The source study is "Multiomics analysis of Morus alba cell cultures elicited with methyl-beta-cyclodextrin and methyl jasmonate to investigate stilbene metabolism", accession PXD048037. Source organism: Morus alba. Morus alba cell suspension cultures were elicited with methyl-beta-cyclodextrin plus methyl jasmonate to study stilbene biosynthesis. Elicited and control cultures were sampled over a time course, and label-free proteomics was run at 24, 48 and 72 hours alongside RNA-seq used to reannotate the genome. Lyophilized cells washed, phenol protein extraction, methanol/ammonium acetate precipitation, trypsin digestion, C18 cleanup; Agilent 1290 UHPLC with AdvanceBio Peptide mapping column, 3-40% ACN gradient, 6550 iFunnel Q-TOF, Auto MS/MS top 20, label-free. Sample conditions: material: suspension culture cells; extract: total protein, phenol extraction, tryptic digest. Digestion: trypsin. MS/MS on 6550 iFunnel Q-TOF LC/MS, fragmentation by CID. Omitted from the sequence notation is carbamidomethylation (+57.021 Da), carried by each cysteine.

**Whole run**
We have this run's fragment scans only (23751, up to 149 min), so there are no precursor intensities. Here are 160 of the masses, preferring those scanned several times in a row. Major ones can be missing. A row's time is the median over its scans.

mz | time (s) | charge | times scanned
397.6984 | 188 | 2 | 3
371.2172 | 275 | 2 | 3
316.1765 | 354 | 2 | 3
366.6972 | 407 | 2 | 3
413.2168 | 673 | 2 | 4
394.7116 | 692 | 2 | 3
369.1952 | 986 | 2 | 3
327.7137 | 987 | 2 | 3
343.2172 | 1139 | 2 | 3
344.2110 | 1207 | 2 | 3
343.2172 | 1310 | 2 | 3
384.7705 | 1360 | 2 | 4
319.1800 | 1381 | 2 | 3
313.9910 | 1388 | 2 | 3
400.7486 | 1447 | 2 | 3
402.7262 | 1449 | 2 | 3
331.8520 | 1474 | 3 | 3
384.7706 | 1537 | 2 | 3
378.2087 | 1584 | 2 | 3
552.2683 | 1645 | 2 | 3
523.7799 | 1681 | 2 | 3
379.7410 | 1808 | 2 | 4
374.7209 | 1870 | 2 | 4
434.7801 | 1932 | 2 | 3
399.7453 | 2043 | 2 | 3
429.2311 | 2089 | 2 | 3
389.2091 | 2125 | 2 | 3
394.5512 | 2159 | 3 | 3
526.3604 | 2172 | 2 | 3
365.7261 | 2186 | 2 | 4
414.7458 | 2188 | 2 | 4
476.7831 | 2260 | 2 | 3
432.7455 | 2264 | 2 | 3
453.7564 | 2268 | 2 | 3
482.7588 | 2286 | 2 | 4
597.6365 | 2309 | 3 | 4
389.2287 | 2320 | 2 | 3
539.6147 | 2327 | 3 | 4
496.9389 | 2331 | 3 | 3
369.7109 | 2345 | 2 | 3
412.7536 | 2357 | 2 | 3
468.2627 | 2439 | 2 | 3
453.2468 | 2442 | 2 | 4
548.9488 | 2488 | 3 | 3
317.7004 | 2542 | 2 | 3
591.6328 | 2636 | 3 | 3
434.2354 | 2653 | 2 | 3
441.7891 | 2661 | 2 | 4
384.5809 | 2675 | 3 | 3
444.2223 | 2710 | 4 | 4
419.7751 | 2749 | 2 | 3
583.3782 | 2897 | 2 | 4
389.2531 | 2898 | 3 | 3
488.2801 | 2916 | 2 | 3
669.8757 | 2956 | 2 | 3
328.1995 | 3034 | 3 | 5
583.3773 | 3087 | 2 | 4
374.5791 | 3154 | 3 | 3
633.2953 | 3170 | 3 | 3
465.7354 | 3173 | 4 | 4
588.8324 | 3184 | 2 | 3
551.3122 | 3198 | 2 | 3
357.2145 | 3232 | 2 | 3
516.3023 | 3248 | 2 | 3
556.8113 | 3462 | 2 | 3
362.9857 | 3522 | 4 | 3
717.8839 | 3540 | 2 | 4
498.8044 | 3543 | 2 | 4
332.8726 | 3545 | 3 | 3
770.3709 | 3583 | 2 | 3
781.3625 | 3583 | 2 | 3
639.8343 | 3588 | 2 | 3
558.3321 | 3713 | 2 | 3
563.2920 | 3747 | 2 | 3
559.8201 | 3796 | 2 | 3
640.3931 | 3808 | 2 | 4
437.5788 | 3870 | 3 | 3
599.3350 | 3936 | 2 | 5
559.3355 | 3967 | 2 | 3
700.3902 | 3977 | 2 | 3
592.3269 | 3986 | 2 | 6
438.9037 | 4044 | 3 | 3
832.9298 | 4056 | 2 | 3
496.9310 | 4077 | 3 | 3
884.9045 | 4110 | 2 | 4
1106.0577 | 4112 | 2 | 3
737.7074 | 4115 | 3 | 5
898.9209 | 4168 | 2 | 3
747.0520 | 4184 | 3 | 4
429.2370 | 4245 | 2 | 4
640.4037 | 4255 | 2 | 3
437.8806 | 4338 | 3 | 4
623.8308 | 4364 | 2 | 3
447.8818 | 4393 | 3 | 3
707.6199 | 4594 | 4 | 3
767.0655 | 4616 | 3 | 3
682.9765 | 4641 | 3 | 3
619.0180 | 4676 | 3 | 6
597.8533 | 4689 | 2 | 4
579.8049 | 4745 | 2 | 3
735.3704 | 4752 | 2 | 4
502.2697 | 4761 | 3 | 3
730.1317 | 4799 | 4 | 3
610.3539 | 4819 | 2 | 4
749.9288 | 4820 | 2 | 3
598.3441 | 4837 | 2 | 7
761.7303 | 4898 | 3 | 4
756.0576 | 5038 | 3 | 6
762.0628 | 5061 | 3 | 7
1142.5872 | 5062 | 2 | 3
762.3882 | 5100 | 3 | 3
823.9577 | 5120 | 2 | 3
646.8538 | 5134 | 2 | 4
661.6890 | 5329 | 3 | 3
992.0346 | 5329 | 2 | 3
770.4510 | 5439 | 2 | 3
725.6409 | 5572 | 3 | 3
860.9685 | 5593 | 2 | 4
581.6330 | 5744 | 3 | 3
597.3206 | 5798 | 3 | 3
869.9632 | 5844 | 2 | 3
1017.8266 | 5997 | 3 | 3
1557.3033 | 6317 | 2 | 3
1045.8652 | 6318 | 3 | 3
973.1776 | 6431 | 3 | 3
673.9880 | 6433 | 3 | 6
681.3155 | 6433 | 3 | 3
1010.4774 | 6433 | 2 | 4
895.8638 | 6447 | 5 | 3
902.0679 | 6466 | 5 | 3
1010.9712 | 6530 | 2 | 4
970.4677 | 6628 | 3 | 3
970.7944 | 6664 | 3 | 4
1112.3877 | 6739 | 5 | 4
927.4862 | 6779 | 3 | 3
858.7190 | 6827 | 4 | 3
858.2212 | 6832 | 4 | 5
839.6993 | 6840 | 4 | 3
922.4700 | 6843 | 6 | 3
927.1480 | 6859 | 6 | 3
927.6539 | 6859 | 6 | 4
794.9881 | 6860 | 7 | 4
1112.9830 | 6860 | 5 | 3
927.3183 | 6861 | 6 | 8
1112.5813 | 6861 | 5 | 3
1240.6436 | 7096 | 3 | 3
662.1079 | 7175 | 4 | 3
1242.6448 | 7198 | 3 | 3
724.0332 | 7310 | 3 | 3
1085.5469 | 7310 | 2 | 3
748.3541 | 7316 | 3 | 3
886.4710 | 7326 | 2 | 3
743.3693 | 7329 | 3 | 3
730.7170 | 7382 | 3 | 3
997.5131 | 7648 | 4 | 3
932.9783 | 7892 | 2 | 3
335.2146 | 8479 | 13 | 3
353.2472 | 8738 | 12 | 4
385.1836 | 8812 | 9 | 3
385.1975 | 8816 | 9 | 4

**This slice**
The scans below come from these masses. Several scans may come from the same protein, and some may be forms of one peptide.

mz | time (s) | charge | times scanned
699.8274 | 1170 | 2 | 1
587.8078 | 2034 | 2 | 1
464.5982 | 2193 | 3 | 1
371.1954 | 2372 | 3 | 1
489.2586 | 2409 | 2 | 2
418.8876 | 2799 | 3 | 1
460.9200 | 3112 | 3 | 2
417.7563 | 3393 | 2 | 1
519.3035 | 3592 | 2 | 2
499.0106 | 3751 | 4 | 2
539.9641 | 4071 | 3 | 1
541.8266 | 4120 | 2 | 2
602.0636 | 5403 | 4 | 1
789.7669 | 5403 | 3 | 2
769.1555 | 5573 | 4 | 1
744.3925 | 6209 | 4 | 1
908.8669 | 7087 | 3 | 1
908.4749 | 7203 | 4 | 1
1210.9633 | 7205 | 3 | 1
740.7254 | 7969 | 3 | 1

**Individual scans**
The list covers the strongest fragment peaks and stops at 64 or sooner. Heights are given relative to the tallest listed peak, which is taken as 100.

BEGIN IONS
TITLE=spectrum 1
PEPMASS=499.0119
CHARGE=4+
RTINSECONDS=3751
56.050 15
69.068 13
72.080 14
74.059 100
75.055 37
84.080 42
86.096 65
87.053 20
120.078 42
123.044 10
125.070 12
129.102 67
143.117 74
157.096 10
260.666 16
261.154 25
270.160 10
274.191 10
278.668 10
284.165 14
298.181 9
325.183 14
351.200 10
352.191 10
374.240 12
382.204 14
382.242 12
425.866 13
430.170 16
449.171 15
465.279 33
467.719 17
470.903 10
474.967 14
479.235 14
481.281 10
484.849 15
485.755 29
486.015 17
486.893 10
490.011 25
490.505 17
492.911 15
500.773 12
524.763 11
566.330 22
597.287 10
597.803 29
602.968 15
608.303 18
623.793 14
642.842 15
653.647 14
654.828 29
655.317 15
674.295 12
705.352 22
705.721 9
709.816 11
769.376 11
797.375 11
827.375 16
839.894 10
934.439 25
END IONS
Fragment matches:
74.06	y1 2+ +K
261.15	y2 +N
374.24	y3 +I
797.38	y6 +EYM
934.44	y7 +H
467.72	y7 2+
597.80	y9 2+ +FL
654.83	y10 2+ +N
705.35	y11 2+ +T
608.30	y15 3+
129.10	y1-H2O
465.28	b5-H2O
566.33	b6-H2O
284.17	b6-NH3 2+
143.12	a2
430.17	HEY internal
84.08	imm. K-NH3
86.10	imm. L/I
87.05	imm. N
120.08	imm. F
Ranked matches:
1. GIKPSTTNFLHEYMINK	99%
Protein: Mitochondrial glycoprotein (L484_009891, W9S1Z5, Morus notabilis)

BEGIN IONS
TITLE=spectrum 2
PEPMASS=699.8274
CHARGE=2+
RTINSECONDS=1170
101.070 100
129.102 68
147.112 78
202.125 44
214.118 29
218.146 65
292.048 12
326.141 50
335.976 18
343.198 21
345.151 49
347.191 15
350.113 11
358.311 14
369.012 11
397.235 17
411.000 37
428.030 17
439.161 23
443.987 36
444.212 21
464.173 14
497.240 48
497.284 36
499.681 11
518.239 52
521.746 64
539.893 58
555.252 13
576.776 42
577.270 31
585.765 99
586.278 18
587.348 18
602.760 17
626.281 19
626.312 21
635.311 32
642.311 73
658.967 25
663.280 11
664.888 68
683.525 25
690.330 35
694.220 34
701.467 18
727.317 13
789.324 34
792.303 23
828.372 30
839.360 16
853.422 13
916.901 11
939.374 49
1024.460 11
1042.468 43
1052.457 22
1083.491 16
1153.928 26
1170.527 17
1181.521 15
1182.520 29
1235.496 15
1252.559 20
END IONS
Fragment matches:
147.11	y1 +K
218.15	y2 +A
347.19	y3 +E
690.33	y6 +DDL
1042.47	y9 +SQH
521.75	y9 2+
1170.53	y10 +Q
585.77	y10 2+
642.31	y11 2+ +I
444.21	b4
939.37	b8
1052.46	b9 +L
1181.52	b10 +E
1252.56	b11 +A
129.10	y1-H2O
1024.46	y9-H2O
576.78	y10-H2O 2+
577.27	y10-NH3 2+
555.25	b5-NH3
1235.50	b11-NH3
101.07	imm. Q
Ranked matches:
1. DIQSQHDDLEAK	99%
Protein: DNA repair protein recA-3-like protein (L484_027294, W9QJR4, Morus notabilis)

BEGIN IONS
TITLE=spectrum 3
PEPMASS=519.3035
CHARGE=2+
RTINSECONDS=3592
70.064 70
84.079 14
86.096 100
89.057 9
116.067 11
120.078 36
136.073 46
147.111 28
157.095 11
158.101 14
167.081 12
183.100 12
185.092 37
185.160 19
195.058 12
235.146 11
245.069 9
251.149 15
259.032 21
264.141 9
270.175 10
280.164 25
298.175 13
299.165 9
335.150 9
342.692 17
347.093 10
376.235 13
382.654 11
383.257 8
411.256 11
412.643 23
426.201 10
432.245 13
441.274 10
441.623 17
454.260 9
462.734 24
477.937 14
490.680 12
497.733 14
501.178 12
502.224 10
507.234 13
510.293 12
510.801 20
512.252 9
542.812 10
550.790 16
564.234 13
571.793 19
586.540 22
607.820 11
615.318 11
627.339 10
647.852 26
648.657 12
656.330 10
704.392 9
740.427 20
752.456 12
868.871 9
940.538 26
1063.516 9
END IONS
Fragment matches:
147.11	y1 +K
627.34	y5
740.43	y6 +I
940.54	y8 +SI
185.09	b2 +PS
298.18	b3 +I
411.26	b4 +I
167.08	b2-H2O
280.16	b3-H2O
157.10	a2
270.18	a3
510.29	p-H2O 2+
70.06	imm. P
84.08	imm. K-NH3
86.10	imm. L/I
Ranked matches:
1. PSIIHETLK	95%
Protein: Prohibitin (L484_010535, W9R5K3, Morus notabilis)

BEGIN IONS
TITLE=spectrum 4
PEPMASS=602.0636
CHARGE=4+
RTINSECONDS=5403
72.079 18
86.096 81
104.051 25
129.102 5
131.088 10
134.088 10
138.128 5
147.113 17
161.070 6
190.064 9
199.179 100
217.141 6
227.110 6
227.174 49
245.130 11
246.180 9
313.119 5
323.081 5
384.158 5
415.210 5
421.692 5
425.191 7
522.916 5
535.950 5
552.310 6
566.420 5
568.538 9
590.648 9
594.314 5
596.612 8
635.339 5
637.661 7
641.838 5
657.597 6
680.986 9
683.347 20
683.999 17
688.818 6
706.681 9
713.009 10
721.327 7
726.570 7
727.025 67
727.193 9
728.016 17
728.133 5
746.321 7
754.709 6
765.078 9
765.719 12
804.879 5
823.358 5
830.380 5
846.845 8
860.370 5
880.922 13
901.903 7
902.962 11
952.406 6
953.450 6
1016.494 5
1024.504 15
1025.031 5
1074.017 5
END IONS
Fragment matches: no assignments
Ranked matches: no peptide assigned

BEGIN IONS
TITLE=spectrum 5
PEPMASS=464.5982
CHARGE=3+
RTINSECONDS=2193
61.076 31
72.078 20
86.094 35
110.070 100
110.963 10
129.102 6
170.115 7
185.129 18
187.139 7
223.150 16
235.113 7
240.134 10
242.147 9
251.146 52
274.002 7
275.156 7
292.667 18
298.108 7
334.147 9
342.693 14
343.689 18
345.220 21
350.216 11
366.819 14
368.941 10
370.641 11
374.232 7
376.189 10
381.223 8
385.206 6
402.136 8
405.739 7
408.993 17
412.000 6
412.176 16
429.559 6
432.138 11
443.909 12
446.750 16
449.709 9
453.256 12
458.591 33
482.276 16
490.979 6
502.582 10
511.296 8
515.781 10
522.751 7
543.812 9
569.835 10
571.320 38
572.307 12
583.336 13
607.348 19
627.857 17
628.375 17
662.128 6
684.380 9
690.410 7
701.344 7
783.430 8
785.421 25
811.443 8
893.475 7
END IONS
Fragment matches:
345.22	y3 +GLR
482.28	y4 +H
583.34	y5 +T
684.38	y6 +T
342.69	y6 2+
785.42	y7 +T
571.32	y11 2+
627.86	y12 2+ +L
251.15	b2 +HL
350.22	b3 +V
607.35	b6 +GSL
446.75	b9-H2O 2+
223.15	a2
458.59	p-H2O 3+
72.08	imm. V
86.09	imm. L/I
110.07	imm. H
Ranked matches:
1. HLVGSLTTTHGLR	99%
Protein: 6,7-dimethyl-8-ribityllumazine synthase, chloroplastic (L484_013818, W9SAX0, Morus notabilis)

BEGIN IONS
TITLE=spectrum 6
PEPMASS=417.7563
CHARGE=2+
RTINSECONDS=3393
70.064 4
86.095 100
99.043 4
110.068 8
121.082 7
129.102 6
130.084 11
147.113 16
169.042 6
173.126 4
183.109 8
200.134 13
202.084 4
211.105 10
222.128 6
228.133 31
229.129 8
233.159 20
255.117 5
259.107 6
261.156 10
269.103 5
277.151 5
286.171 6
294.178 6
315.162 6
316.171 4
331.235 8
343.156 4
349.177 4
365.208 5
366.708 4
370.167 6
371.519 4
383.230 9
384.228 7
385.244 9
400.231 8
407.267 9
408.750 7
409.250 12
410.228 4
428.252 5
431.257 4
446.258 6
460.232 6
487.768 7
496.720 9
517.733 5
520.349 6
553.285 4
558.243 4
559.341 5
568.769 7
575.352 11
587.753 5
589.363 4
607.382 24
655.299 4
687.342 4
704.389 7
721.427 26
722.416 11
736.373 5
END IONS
Fragment matches:
147.11	y1 +K
294.18	y2 +F
407.27	y3 +L
520.35	y4 +L
607.38	y5 +S
721.43	y6 +N
228.13	b2 +LN
315.16	b3 +S
428.25	b4 +L
129.10	y1-H2O
130.08	y1-NH3
277.15	y2-NH3
589.36	y5-H2O
704.39	y6-NH3
211.11	b2-NH3
408.75	p-H2O 2+
409.25	p-NH3 2+
202.08	NS internal
86.10	imm. L/I
Ranked matches:
1. LNSLLFK	99%
Protein: Inositol-1-monophosphatase (L484_004271, W9RJH3, Morus notabilis)

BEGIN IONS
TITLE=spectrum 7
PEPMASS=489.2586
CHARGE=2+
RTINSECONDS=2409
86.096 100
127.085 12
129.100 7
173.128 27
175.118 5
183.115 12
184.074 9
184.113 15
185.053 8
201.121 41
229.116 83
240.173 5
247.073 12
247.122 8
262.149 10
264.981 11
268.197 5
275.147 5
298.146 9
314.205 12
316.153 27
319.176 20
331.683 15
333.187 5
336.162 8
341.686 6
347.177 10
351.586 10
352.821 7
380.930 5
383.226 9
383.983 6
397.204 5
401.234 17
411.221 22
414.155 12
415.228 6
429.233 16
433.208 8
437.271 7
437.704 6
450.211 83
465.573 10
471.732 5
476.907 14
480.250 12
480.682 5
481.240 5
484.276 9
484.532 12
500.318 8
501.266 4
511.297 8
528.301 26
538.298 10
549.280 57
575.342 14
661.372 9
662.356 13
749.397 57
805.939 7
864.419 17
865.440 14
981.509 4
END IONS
Fragment matches:
175.12	y1 +R
262.15	y2 +S
319.18	y3 +G
450.21	y4 +M
549.28	y5 +V
275.15	y5 2+
662.36	y6 +L
331.68	y6 2+
749.40	y7 +S
864.42	y8 +D
229.12	b2 +LD
316.15	b3 +S
429.23	b4 +L
528.30	b5 +V
411.22	b4-H2O
201.12	a2
480.25	p-H2O 2+
86.10	imm. L/I
Ranked matches:
1. LDSLVMGSR	99%
Protein: UspA domain-containing protein (L484_023651, W9RS34, Morus notabilis)

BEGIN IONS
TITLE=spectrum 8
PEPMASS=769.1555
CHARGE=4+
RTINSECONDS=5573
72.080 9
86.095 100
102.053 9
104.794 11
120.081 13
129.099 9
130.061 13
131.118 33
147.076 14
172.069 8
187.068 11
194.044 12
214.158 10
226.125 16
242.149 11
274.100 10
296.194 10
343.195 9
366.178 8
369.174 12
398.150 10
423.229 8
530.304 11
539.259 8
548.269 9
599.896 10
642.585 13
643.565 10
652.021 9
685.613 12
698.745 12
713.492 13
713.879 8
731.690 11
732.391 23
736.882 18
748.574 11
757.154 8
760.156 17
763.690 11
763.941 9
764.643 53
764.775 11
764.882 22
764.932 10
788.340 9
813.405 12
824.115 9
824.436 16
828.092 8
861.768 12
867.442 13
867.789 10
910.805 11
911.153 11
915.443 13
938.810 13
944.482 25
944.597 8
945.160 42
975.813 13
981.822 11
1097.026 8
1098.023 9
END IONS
Fragment matches: no assignments
Ranked matches: no reliable match

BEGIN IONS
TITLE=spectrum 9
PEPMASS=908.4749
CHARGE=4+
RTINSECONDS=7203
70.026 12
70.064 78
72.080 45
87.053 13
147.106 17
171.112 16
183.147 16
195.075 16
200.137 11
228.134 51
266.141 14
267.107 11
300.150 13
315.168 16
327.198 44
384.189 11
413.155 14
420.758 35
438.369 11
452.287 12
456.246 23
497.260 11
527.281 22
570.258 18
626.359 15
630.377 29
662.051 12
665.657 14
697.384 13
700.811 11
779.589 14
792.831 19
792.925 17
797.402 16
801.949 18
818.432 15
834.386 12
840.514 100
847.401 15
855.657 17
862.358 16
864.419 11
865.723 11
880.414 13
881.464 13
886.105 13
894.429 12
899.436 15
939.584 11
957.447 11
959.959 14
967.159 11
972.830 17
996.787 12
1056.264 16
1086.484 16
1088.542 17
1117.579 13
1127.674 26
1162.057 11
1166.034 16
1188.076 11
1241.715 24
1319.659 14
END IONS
Fragment matches:
630.38	y6
840.51	y8 +PI
420.76	y8 2+
939.58	y9 +V
1127.67	y11 +ST
1241.72	y12 +N
228.13	b2 +NL
327.20	b3 +V
456.25	b4 +E
527.28	b5 +A
626.36	b6 +V
697.38	b7 +A
1086.48	b10 +DNC
1088.54	b20-H2O 2+
200.14	a2
171.11	AV internal
315.17	ISN internal
70.06	imm. P
72.08	imm. V
Ranked matches:
1. NLVEAVADNCPDAFIHIISNPVNSTVPIAAEVLK	90%
Protein: Malate dehydrogenase (L484_015952, W9QNR6, Morus notabilis)

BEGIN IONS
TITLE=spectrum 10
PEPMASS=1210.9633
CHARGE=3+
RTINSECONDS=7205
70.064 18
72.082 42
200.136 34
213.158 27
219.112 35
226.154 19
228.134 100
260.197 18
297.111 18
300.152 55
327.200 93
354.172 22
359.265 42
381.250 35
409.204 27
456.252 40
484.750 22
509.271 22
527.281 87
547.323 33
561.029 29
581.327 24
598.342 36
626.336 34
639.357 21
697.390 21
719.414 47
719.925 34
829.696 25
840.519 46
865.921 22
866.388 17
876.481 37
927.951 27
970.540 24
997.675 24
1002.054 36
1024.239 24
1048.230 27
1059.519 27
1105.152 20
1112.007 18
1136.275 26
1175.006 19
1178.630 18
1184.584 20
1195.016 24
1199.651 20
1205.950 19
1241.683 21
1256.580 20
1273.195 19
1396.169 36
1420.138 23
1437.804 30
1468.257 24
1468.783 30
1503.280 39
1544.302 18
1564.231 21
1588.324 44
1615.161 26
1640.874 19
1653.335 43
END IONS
The same neutral mass as scan 9, in a different charge state and at about the same time. The peaks in common include scan 9's b2, b3, b4, b5, b7 and y8.
Fragment matches:
260.20	y2 +LK
359.27	y3 +V
840.52	y8
1437.80	y14
719.41	y14 2+
1273.20	y24 2+
1503.28	y28 2+
1588.32	y30 2+ +AV
228.13	b2 +NL
327.20	b3 +V
456.25	b4 +E
527.28	b5 +A
697.39	b7 +VA
1396.17	b26 2+
1544.30	y29-NH3 2+
509.27	b5-H2O
200.14	a2
213.16	LV internal
219.11	AF internal
381.25	VPIA internal
581.33	PIAAEV internal
70.06	imm. P
72.08	imm. V
Ranked matches:
1. NLVEAVADNCPDAFIHIISNPVNSTVPIAAEVLK	90%
Protein: Malate dehydrogenase (L484_015952, W9QNR6, Morus notabilis)

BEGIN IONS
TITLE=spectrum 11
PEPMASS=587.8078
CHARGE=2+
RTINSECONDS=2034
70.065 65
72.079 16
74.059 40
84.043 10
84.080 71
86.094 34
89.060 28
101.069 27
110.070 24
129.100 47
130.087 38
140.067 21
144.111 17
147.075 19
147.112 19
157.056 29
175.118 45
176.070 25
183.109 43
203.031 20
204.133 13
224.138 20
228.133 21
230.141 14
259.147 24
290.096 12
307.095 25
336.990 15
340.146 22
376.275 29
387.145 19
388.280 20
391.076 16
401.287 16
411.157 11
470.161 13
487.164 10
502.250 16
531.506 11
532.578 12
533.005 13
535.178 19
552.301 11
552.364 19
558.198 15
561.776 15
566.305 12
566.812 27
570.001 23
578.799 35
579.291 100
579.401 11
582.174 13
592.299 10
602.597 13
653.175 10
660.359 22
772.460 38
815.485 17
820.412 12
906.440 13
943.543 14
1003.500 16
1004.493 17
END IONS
Fragment matches: no assignments
Ranked matches: not identified

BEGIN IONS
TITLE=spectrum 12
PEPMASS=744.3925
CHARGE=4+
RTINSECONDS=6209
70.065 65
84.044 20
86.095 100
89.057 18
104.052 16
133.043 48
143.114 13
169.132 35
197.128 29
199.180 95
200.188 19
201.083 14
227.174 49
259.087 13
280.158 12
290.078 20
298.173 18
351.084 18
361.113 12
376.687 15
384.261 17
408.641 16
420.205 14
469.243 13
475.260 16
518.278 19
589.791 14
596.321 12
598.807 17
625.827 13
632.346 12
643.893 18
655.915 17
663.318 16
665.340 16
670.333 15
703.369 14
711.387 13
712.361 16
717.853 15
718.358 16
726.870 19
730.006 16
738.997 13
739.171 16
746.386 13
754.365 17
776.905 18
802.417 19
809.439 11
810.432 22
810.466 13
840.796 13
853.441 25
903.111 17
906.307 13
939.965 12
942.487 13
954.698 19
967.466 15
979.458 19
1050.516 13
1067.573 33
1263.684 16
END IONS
Fragment matches:
754.37	y6
853.44	y7 +V
1067.57	y9 +TI
1263.68	y11 +PV
632.35	y11 2+
712.36	y12 2+ +C
227.17	b2 +LI
802.42	b8
703.37	b14-NH3 2+
199.18	a2
298.17	PVT internal
361.11	AEC internal
70.07	imm. P
84.04	imm. E-H2O
86.10	imm. L/I
104.05	imm. M
133.04	imm. C(cam)
Ranked matches:
1. LIMGSVSNHVISLAECPVTIVKDSSFK(+43.01)	35%
Protein: UspA domain-containing protein (L484_023651, W9RS34, Morus notabilis), if the peptide is right

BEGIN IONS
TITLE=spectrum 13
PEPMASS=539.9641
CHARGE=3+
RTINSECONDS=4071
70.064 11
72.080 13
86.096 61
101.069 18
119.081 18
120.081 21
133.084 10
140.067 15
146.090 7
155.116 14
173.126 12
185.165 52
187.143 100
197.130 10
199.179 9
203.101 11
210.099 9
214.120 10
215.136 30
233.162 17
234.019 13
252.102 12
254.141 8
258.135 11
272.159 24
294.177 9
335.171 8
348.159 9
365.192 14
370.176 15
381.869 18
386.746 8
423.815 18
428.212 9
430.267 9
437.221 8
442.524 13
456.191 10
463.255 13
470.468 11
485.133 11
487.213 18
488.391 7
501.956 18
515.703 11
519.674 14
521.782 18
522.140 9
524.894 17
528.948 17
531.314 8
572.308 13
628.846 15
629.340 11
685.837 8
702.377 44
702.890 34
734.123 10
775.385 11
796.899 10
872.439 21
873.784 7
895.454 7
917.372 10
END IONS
Fragment matches:
775.39	y6
872.44	y7 +P
521.78	y9 2+ +GL
572.31	y10 2+ +T
628.85	y11 2+ +I
702.38	y12 2+ +F
215.14	b2 +TI
428.21	y7-NH3 2+
197.13	b2-H2O
187.14	a2
272.16	ITG internal
70.06	imm. P
72.08	imm. V
86.10	imm. L/I
120.08	imm. F
Ranked matches:
1. TIFITGLPEDVKER	90%
Protein: RNA-binding protein with multiple splicing 2 (L484_004984, W9SH25, Morus notabilis)

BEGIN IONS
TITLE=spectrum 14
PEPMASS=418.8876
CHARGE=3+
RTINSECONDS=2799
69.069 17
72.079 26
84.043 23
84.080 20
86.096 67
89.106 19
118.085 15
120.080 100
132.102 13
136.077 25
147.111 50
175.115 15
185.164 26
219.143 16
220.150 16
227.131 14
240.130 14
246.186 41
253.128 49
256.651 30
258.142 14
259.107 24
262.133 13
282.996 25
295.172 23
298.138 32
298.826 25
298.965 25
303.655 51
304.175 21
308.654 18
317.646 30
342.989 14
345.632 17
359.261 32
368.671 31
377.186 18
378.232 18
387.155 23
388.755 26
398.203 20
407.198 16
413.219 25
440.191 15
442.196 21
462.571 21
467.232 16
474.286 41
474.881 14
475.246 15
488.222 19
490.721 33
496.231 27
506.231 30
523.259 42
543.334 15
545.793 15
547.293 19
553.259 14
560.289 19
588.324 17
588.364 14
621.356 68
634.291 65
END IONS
Fragment matches:
147.11	y1 +K
246.19	y2 +V
359.26	y3 +I
474.29	y4 +D
621.36	y5 +F
304.18	b2 +FR
506.23	b4 +DS
634.29	b5 +Q
317.65	b5 2+
467.23	y8-H2O 2+
488.22	b4-H2O
440.19	b7-NH3 2+
496.23	b8-H2O 2+
72.08	imm. V
84.04	imm. Q-NH3
84.08	imm. K-NH3
86.10	imm. L/I
120.08	imm. F
Ranked matches:
1. FRDSQFDIVK	90%
2. FRDSQFDLVK	10%
Protein: Peptidase M20 dimerisation domain-containing protein (L484_020178, W9QVS6, Morus notabilis)

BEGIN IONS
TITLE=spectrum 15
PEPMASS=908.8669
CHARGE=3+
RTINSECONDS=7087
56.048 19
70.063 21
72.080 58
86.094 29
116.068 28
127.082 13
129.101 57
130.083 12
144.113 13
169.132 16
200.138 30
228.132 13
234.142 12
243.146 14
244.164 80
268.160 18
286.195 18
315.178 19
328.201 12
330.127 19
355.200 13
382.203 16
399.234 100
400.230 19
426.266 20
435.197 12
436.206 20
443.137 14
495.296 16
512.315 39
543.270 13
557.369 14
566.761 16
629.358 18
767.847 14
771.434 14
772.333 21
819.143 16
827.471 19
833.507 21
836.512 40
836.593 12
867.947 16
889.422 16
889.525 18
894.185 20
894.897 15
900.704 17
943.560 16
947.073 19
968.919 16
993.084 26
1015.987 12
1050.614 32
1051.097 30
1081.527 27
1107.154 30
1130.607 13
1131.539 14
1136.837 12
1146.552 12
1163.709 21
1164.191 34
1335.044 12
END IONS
Fragment matches:
234.14	y2 +SK
557.37	y5 +PLL
836.51	y17 2+
943.56	y19 2+ +DV
993.08	y20 2+ +V
1050.61	y21 2+ +D
1107.15	y22 2+ +I
1163.71	y23 2+ +L
228.13	b2 +NL
399.23	b3 +K(+43.01)
512.32	b4 +L
129.10	y1-H2O
382.20	b3-NH3
495.30	b4-NH3
200.14	a2
330.13	DVD internal
70.06	imm. P
72.08	imm. V
86.09	imm. L/I
Ranked matches:
1. NLK(+43.01)LIDVDVPVVGGHAGITILPLLSK	40%
Protein: Malate dehydrogenase (L484_015952, W9QNR6, Morus notabilis), if the peptide is right

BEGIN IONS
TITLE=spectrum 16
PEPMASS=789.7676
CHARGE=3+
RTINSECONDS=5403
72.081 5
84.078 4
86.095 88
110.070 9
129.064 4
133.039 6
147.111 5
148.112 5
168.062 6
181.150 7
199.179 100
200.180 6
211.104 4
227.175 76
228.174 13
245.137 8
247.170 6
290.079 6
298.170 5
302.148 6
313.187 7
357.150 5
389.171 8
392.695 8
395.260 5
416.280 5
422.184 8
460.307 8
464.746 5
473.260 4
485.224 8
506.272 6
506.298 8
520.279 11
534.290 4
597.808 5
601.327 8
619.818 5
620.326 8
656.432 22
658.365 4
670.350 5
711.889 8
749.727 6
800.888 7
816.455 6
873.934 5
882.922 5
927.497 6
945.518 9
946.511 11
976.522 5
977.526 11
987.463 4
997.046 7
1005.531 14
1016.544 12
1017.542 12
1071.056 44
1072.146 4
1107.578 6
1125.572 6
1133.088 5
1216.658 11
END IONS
Fragment matches:
147.11	y1 +K
460.31	y4 +TIV
656.43	y6 +PV
816.46	y7 +C
945.52	y8 +E
473.26	y8 2+
1016.54	y9 +A
1216.66	y11 +SL
1005.53	y19 2+
1071.06	y20 2+ +M
227.18	b2 +LI
601.33	b6
711.89	b14 2+
927.50	y8-H2O
464.75	y8-NH3 2+
670.35	b7-H2O
199.18	a2
290.08	EC internal
72.08	imm. V
86.10	imm. L/I
110.07	imm. H
200.18	a2 iso1
1017.54	y9 iso1
Ranked matches:
1. LIMGSVSNHVISLAECPVTIVK	90%
Protein: UspA domain-containing protein (L484_023651, W9RS34, Morus notabilis)

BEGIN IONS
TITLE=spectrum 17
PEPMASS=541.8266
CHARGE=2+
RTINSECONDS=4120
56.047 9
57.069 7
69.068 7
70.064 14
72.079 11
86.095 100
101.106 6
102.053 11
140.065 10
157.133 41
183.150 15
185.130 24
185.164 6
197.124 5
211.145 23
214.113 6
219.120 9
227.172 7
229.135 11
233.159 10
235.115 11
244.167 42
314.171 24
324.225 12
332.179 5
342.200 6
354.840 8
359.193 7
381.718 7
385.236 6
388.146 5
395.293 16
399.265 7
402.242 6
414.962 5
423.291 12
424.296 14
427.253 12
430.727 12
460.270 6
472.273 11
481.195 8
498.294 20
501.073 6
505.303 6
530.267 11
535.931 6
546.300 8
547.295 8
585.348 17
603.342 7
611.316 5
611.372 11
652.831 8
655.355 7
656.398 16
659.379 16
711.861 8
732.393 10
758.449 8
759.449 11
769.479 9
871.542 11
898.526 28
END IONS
Fragment matches:
244.17	y2 +PK
359.19	y3 +D
472.27	y4 +I
656.40	y6 +AL
769.48	y7 +L
898.53	y8 +E
185.13	b2 +LA
314.17	b3 +E
427.25	b4 +L
498.29	b5 +A
611.37	b6 +L
157.13	a2
342.20	LID internal
70.06	imm. P
86.10	imm. L/I
Ranked matches:
1. LAELALIDPK	99%
Protein: Putative transcription factor PosF21 (L484_016125, W9QIN9, Morus notabilis)

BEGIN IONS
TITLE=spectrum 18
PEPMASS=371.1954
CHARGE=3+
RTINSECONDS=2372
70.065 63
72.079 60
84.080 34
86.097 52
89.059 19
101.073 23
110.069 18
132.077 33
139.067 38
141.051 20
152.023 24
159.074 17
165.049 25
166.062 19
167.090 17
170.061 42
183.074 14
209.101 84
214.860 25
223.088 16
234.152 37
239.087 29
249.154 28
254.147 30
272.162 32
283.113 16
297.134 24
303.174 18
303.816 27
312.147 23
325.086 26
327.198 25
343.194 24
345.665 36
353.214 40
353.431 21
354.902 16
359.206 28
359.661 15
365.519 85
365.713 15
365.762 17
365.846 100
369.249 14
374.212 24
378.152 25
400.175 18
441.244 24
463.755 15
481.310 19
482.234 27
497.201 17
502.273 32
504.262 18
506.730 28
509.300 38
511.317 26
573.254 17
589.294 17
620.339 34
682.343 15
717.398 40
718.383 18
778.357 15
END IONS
Fragment matches:
620.34	y6
717.40	y7 +P
359.21	y7 2+
589.29	b5
272.16	y3-NH3
365.52	p-NH3 3+
70.07	imm. P
84.08	imm. K-NH3
110.07	imm. H
Ranked matches:
1. WAHPPFSAAK	80%
Protein: Peptidase M20 dimerisation domain-containing protein (L484_020178, W9QVS6, Morus notabilis), if the peptide is right

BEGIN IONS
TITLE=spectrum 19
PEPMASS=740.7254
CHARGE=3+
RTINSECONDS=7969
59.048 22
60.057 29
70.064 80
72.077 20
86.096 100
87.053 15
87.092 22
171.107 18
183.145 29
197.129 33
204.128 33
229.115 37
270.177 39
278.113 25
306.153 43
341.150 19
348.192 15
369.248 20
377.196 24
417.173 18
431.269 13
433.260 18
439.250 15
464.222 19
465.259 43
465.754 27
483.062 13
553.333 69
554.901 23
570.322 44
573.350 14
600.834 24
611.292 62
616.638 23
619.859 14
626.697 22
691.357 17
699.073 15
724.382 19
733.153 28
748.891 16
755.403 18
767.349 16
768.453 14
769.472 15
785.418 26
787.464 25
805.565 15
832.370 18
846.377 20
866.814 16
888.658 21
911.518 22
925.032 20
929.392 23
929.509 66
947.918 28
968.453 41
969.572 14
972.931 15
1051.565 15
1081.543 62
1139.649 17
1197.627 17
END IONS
Fragment matches:
377.20	y3 +AMR
611.29	y5 +FS
306.15	y5 2+
724.38	y6 +L
968.45	y8 +DE
1081.54	y9 +I
197.13	b2 +VP
553.33	b6
929.51	b9 +VYN
1139.65	b11 +PI
348.19	LFS internal
70.06	imm. P
86.10	imm. L/I
Ranked matches:
1. VPTVGVVYNPIIDELFSAMR	90%
Protein: Inositol-1-monophosphatase (L484_004271, W9RJH3, Morus notabilis)

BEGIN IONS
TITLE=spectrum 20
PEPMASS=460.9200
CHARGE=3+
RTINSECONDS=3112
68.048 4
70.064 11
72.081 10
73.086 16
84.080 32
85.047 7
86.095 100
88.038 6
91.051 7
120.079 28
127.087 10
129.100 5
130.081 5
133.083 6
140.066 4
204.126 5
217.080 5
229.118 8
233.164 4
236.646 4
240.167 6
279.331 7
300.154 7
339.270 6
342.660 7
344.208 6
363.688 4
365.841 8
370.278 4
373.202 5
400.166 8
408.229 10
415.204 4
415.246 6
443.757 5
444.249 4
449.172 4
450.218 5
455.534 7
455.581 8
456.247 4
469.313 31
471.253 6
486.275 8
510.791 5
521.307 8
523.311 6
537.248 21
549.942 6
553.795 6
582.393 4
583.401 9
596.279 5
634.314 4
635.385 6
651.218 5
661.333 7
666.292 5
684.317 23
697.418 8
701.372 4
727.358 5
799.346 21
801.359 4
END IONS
Fragment matches:
450.22	y4
537.25	y5 +S
684.32	y6 +F
342.66	y6 2+
799.35	y7 +D
469.31	b5
582.39	b6 +I
697.42	b7 +D
217.08	SE internal
229.12	ID internal
300.15	AID internal
72.08	imm. V
84.08	imm. K-NH3
86.10	imm. L/I
88.04	imm. D
120.08	imm. F
Ranked matches:
1. KIGVAIDFSESSK	90%
Protein: UspA domain-containing protein (L484_023651, W9RS34, Morus notabilis)

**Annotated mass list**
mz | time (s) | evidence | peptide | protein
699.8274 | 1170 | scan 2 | DIQSQHDDLEAK | DNA repair protein recA-3-like protein (W9QJR4)
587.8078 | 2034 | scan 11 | no label | -
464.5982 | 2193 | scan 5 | HLVGSLTTTHGLR | 6,7-dimethyl-8-ribityllumazine synthase, chloroplastic (W9SAX0)
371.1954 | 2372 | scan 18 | WAHPPFSAAK (uncertain) | Peptidase M20 dimerisation domain-containing protein (W9QVS6), if the peptide is right
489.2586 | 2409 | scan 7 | LDSLVMGSR | UspA domain-containing protein (W9RS34)
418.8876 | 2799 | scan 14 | FRDSQFDIVK | Peptidase M20 dimerisation domain-containing protein (W9QVS6)
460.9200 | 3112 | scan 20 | KIGVAIDFSESSK | UspA domain-containing protein (W9RS34)
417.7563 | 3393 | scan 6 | LNSLLFK | Inositol-1-monophosphatase (W9RJH3)
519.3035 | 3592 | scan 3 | PSIIHETLK | Prohibitin (W9R5K3)
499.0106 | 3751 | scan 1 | GIKPSTTNFLHEYMINK | Mitochondrial glycoprotein (W9S1Z5)
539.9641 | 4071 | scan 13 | TIFITGLPEDVKER | RNA-binding protein with multiple splicing 2 (W9SH25)
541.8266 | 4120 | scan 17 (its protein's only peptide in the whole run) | LAELALIDPK | Putative transcription factor PosF21 (W9QIN9) (rests on one peptide)
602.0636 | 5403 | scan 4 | no label | -
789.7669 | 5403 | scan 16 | LIMGSVSNHVISLAECPVTIVK | UspA domain-containing protein (W9RS34)
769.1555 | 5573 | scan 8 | no label | -
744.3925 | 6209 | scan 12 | LIMGSVSNHVISLAECPVTIVKDSSFK(+43.01) (only a guess) | UspA domain-containing protein (W9RS34), if the peptide is right
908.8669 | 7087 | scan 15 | NLK(+43.01)LIDVDVPVVGGHAGITILPLLSK (only a guess) | Malate dehydrogenase (W9QNR6), if the peptide is right
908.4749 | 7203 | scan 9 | NLVEAVADNCPDAFIHIISNPVNSTVPIAAEVLK | Malate dehydrogenase (W9QNR6)
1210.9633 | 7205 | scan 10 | NLVEAVADNCPDAFIHIISNPVNSTVPIAAEVLK | Malate dehydrogenase (W9QNR6)
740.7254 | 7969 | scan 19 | VPTVGVVYNPIIDELFSAMR | Inositol-1-monophosphatase (W9RJH3)

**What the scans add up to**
- Scans 6 and 19: 2 peptides of Inositol-1-monophosphatase (L484_004271, W9RJH3, Morus notabilis). These scans cover residues 206-225 and 281-287 of its 371 residues.
- Scans 7, 16 and 20: 3 peptides of UspA domain-containing protein (L484_023651, W9RS34, Morus notabilis). These scans cover residues 6-18, 120-128 and 136-157 of its 164 residues. Scan 12 may belong here too.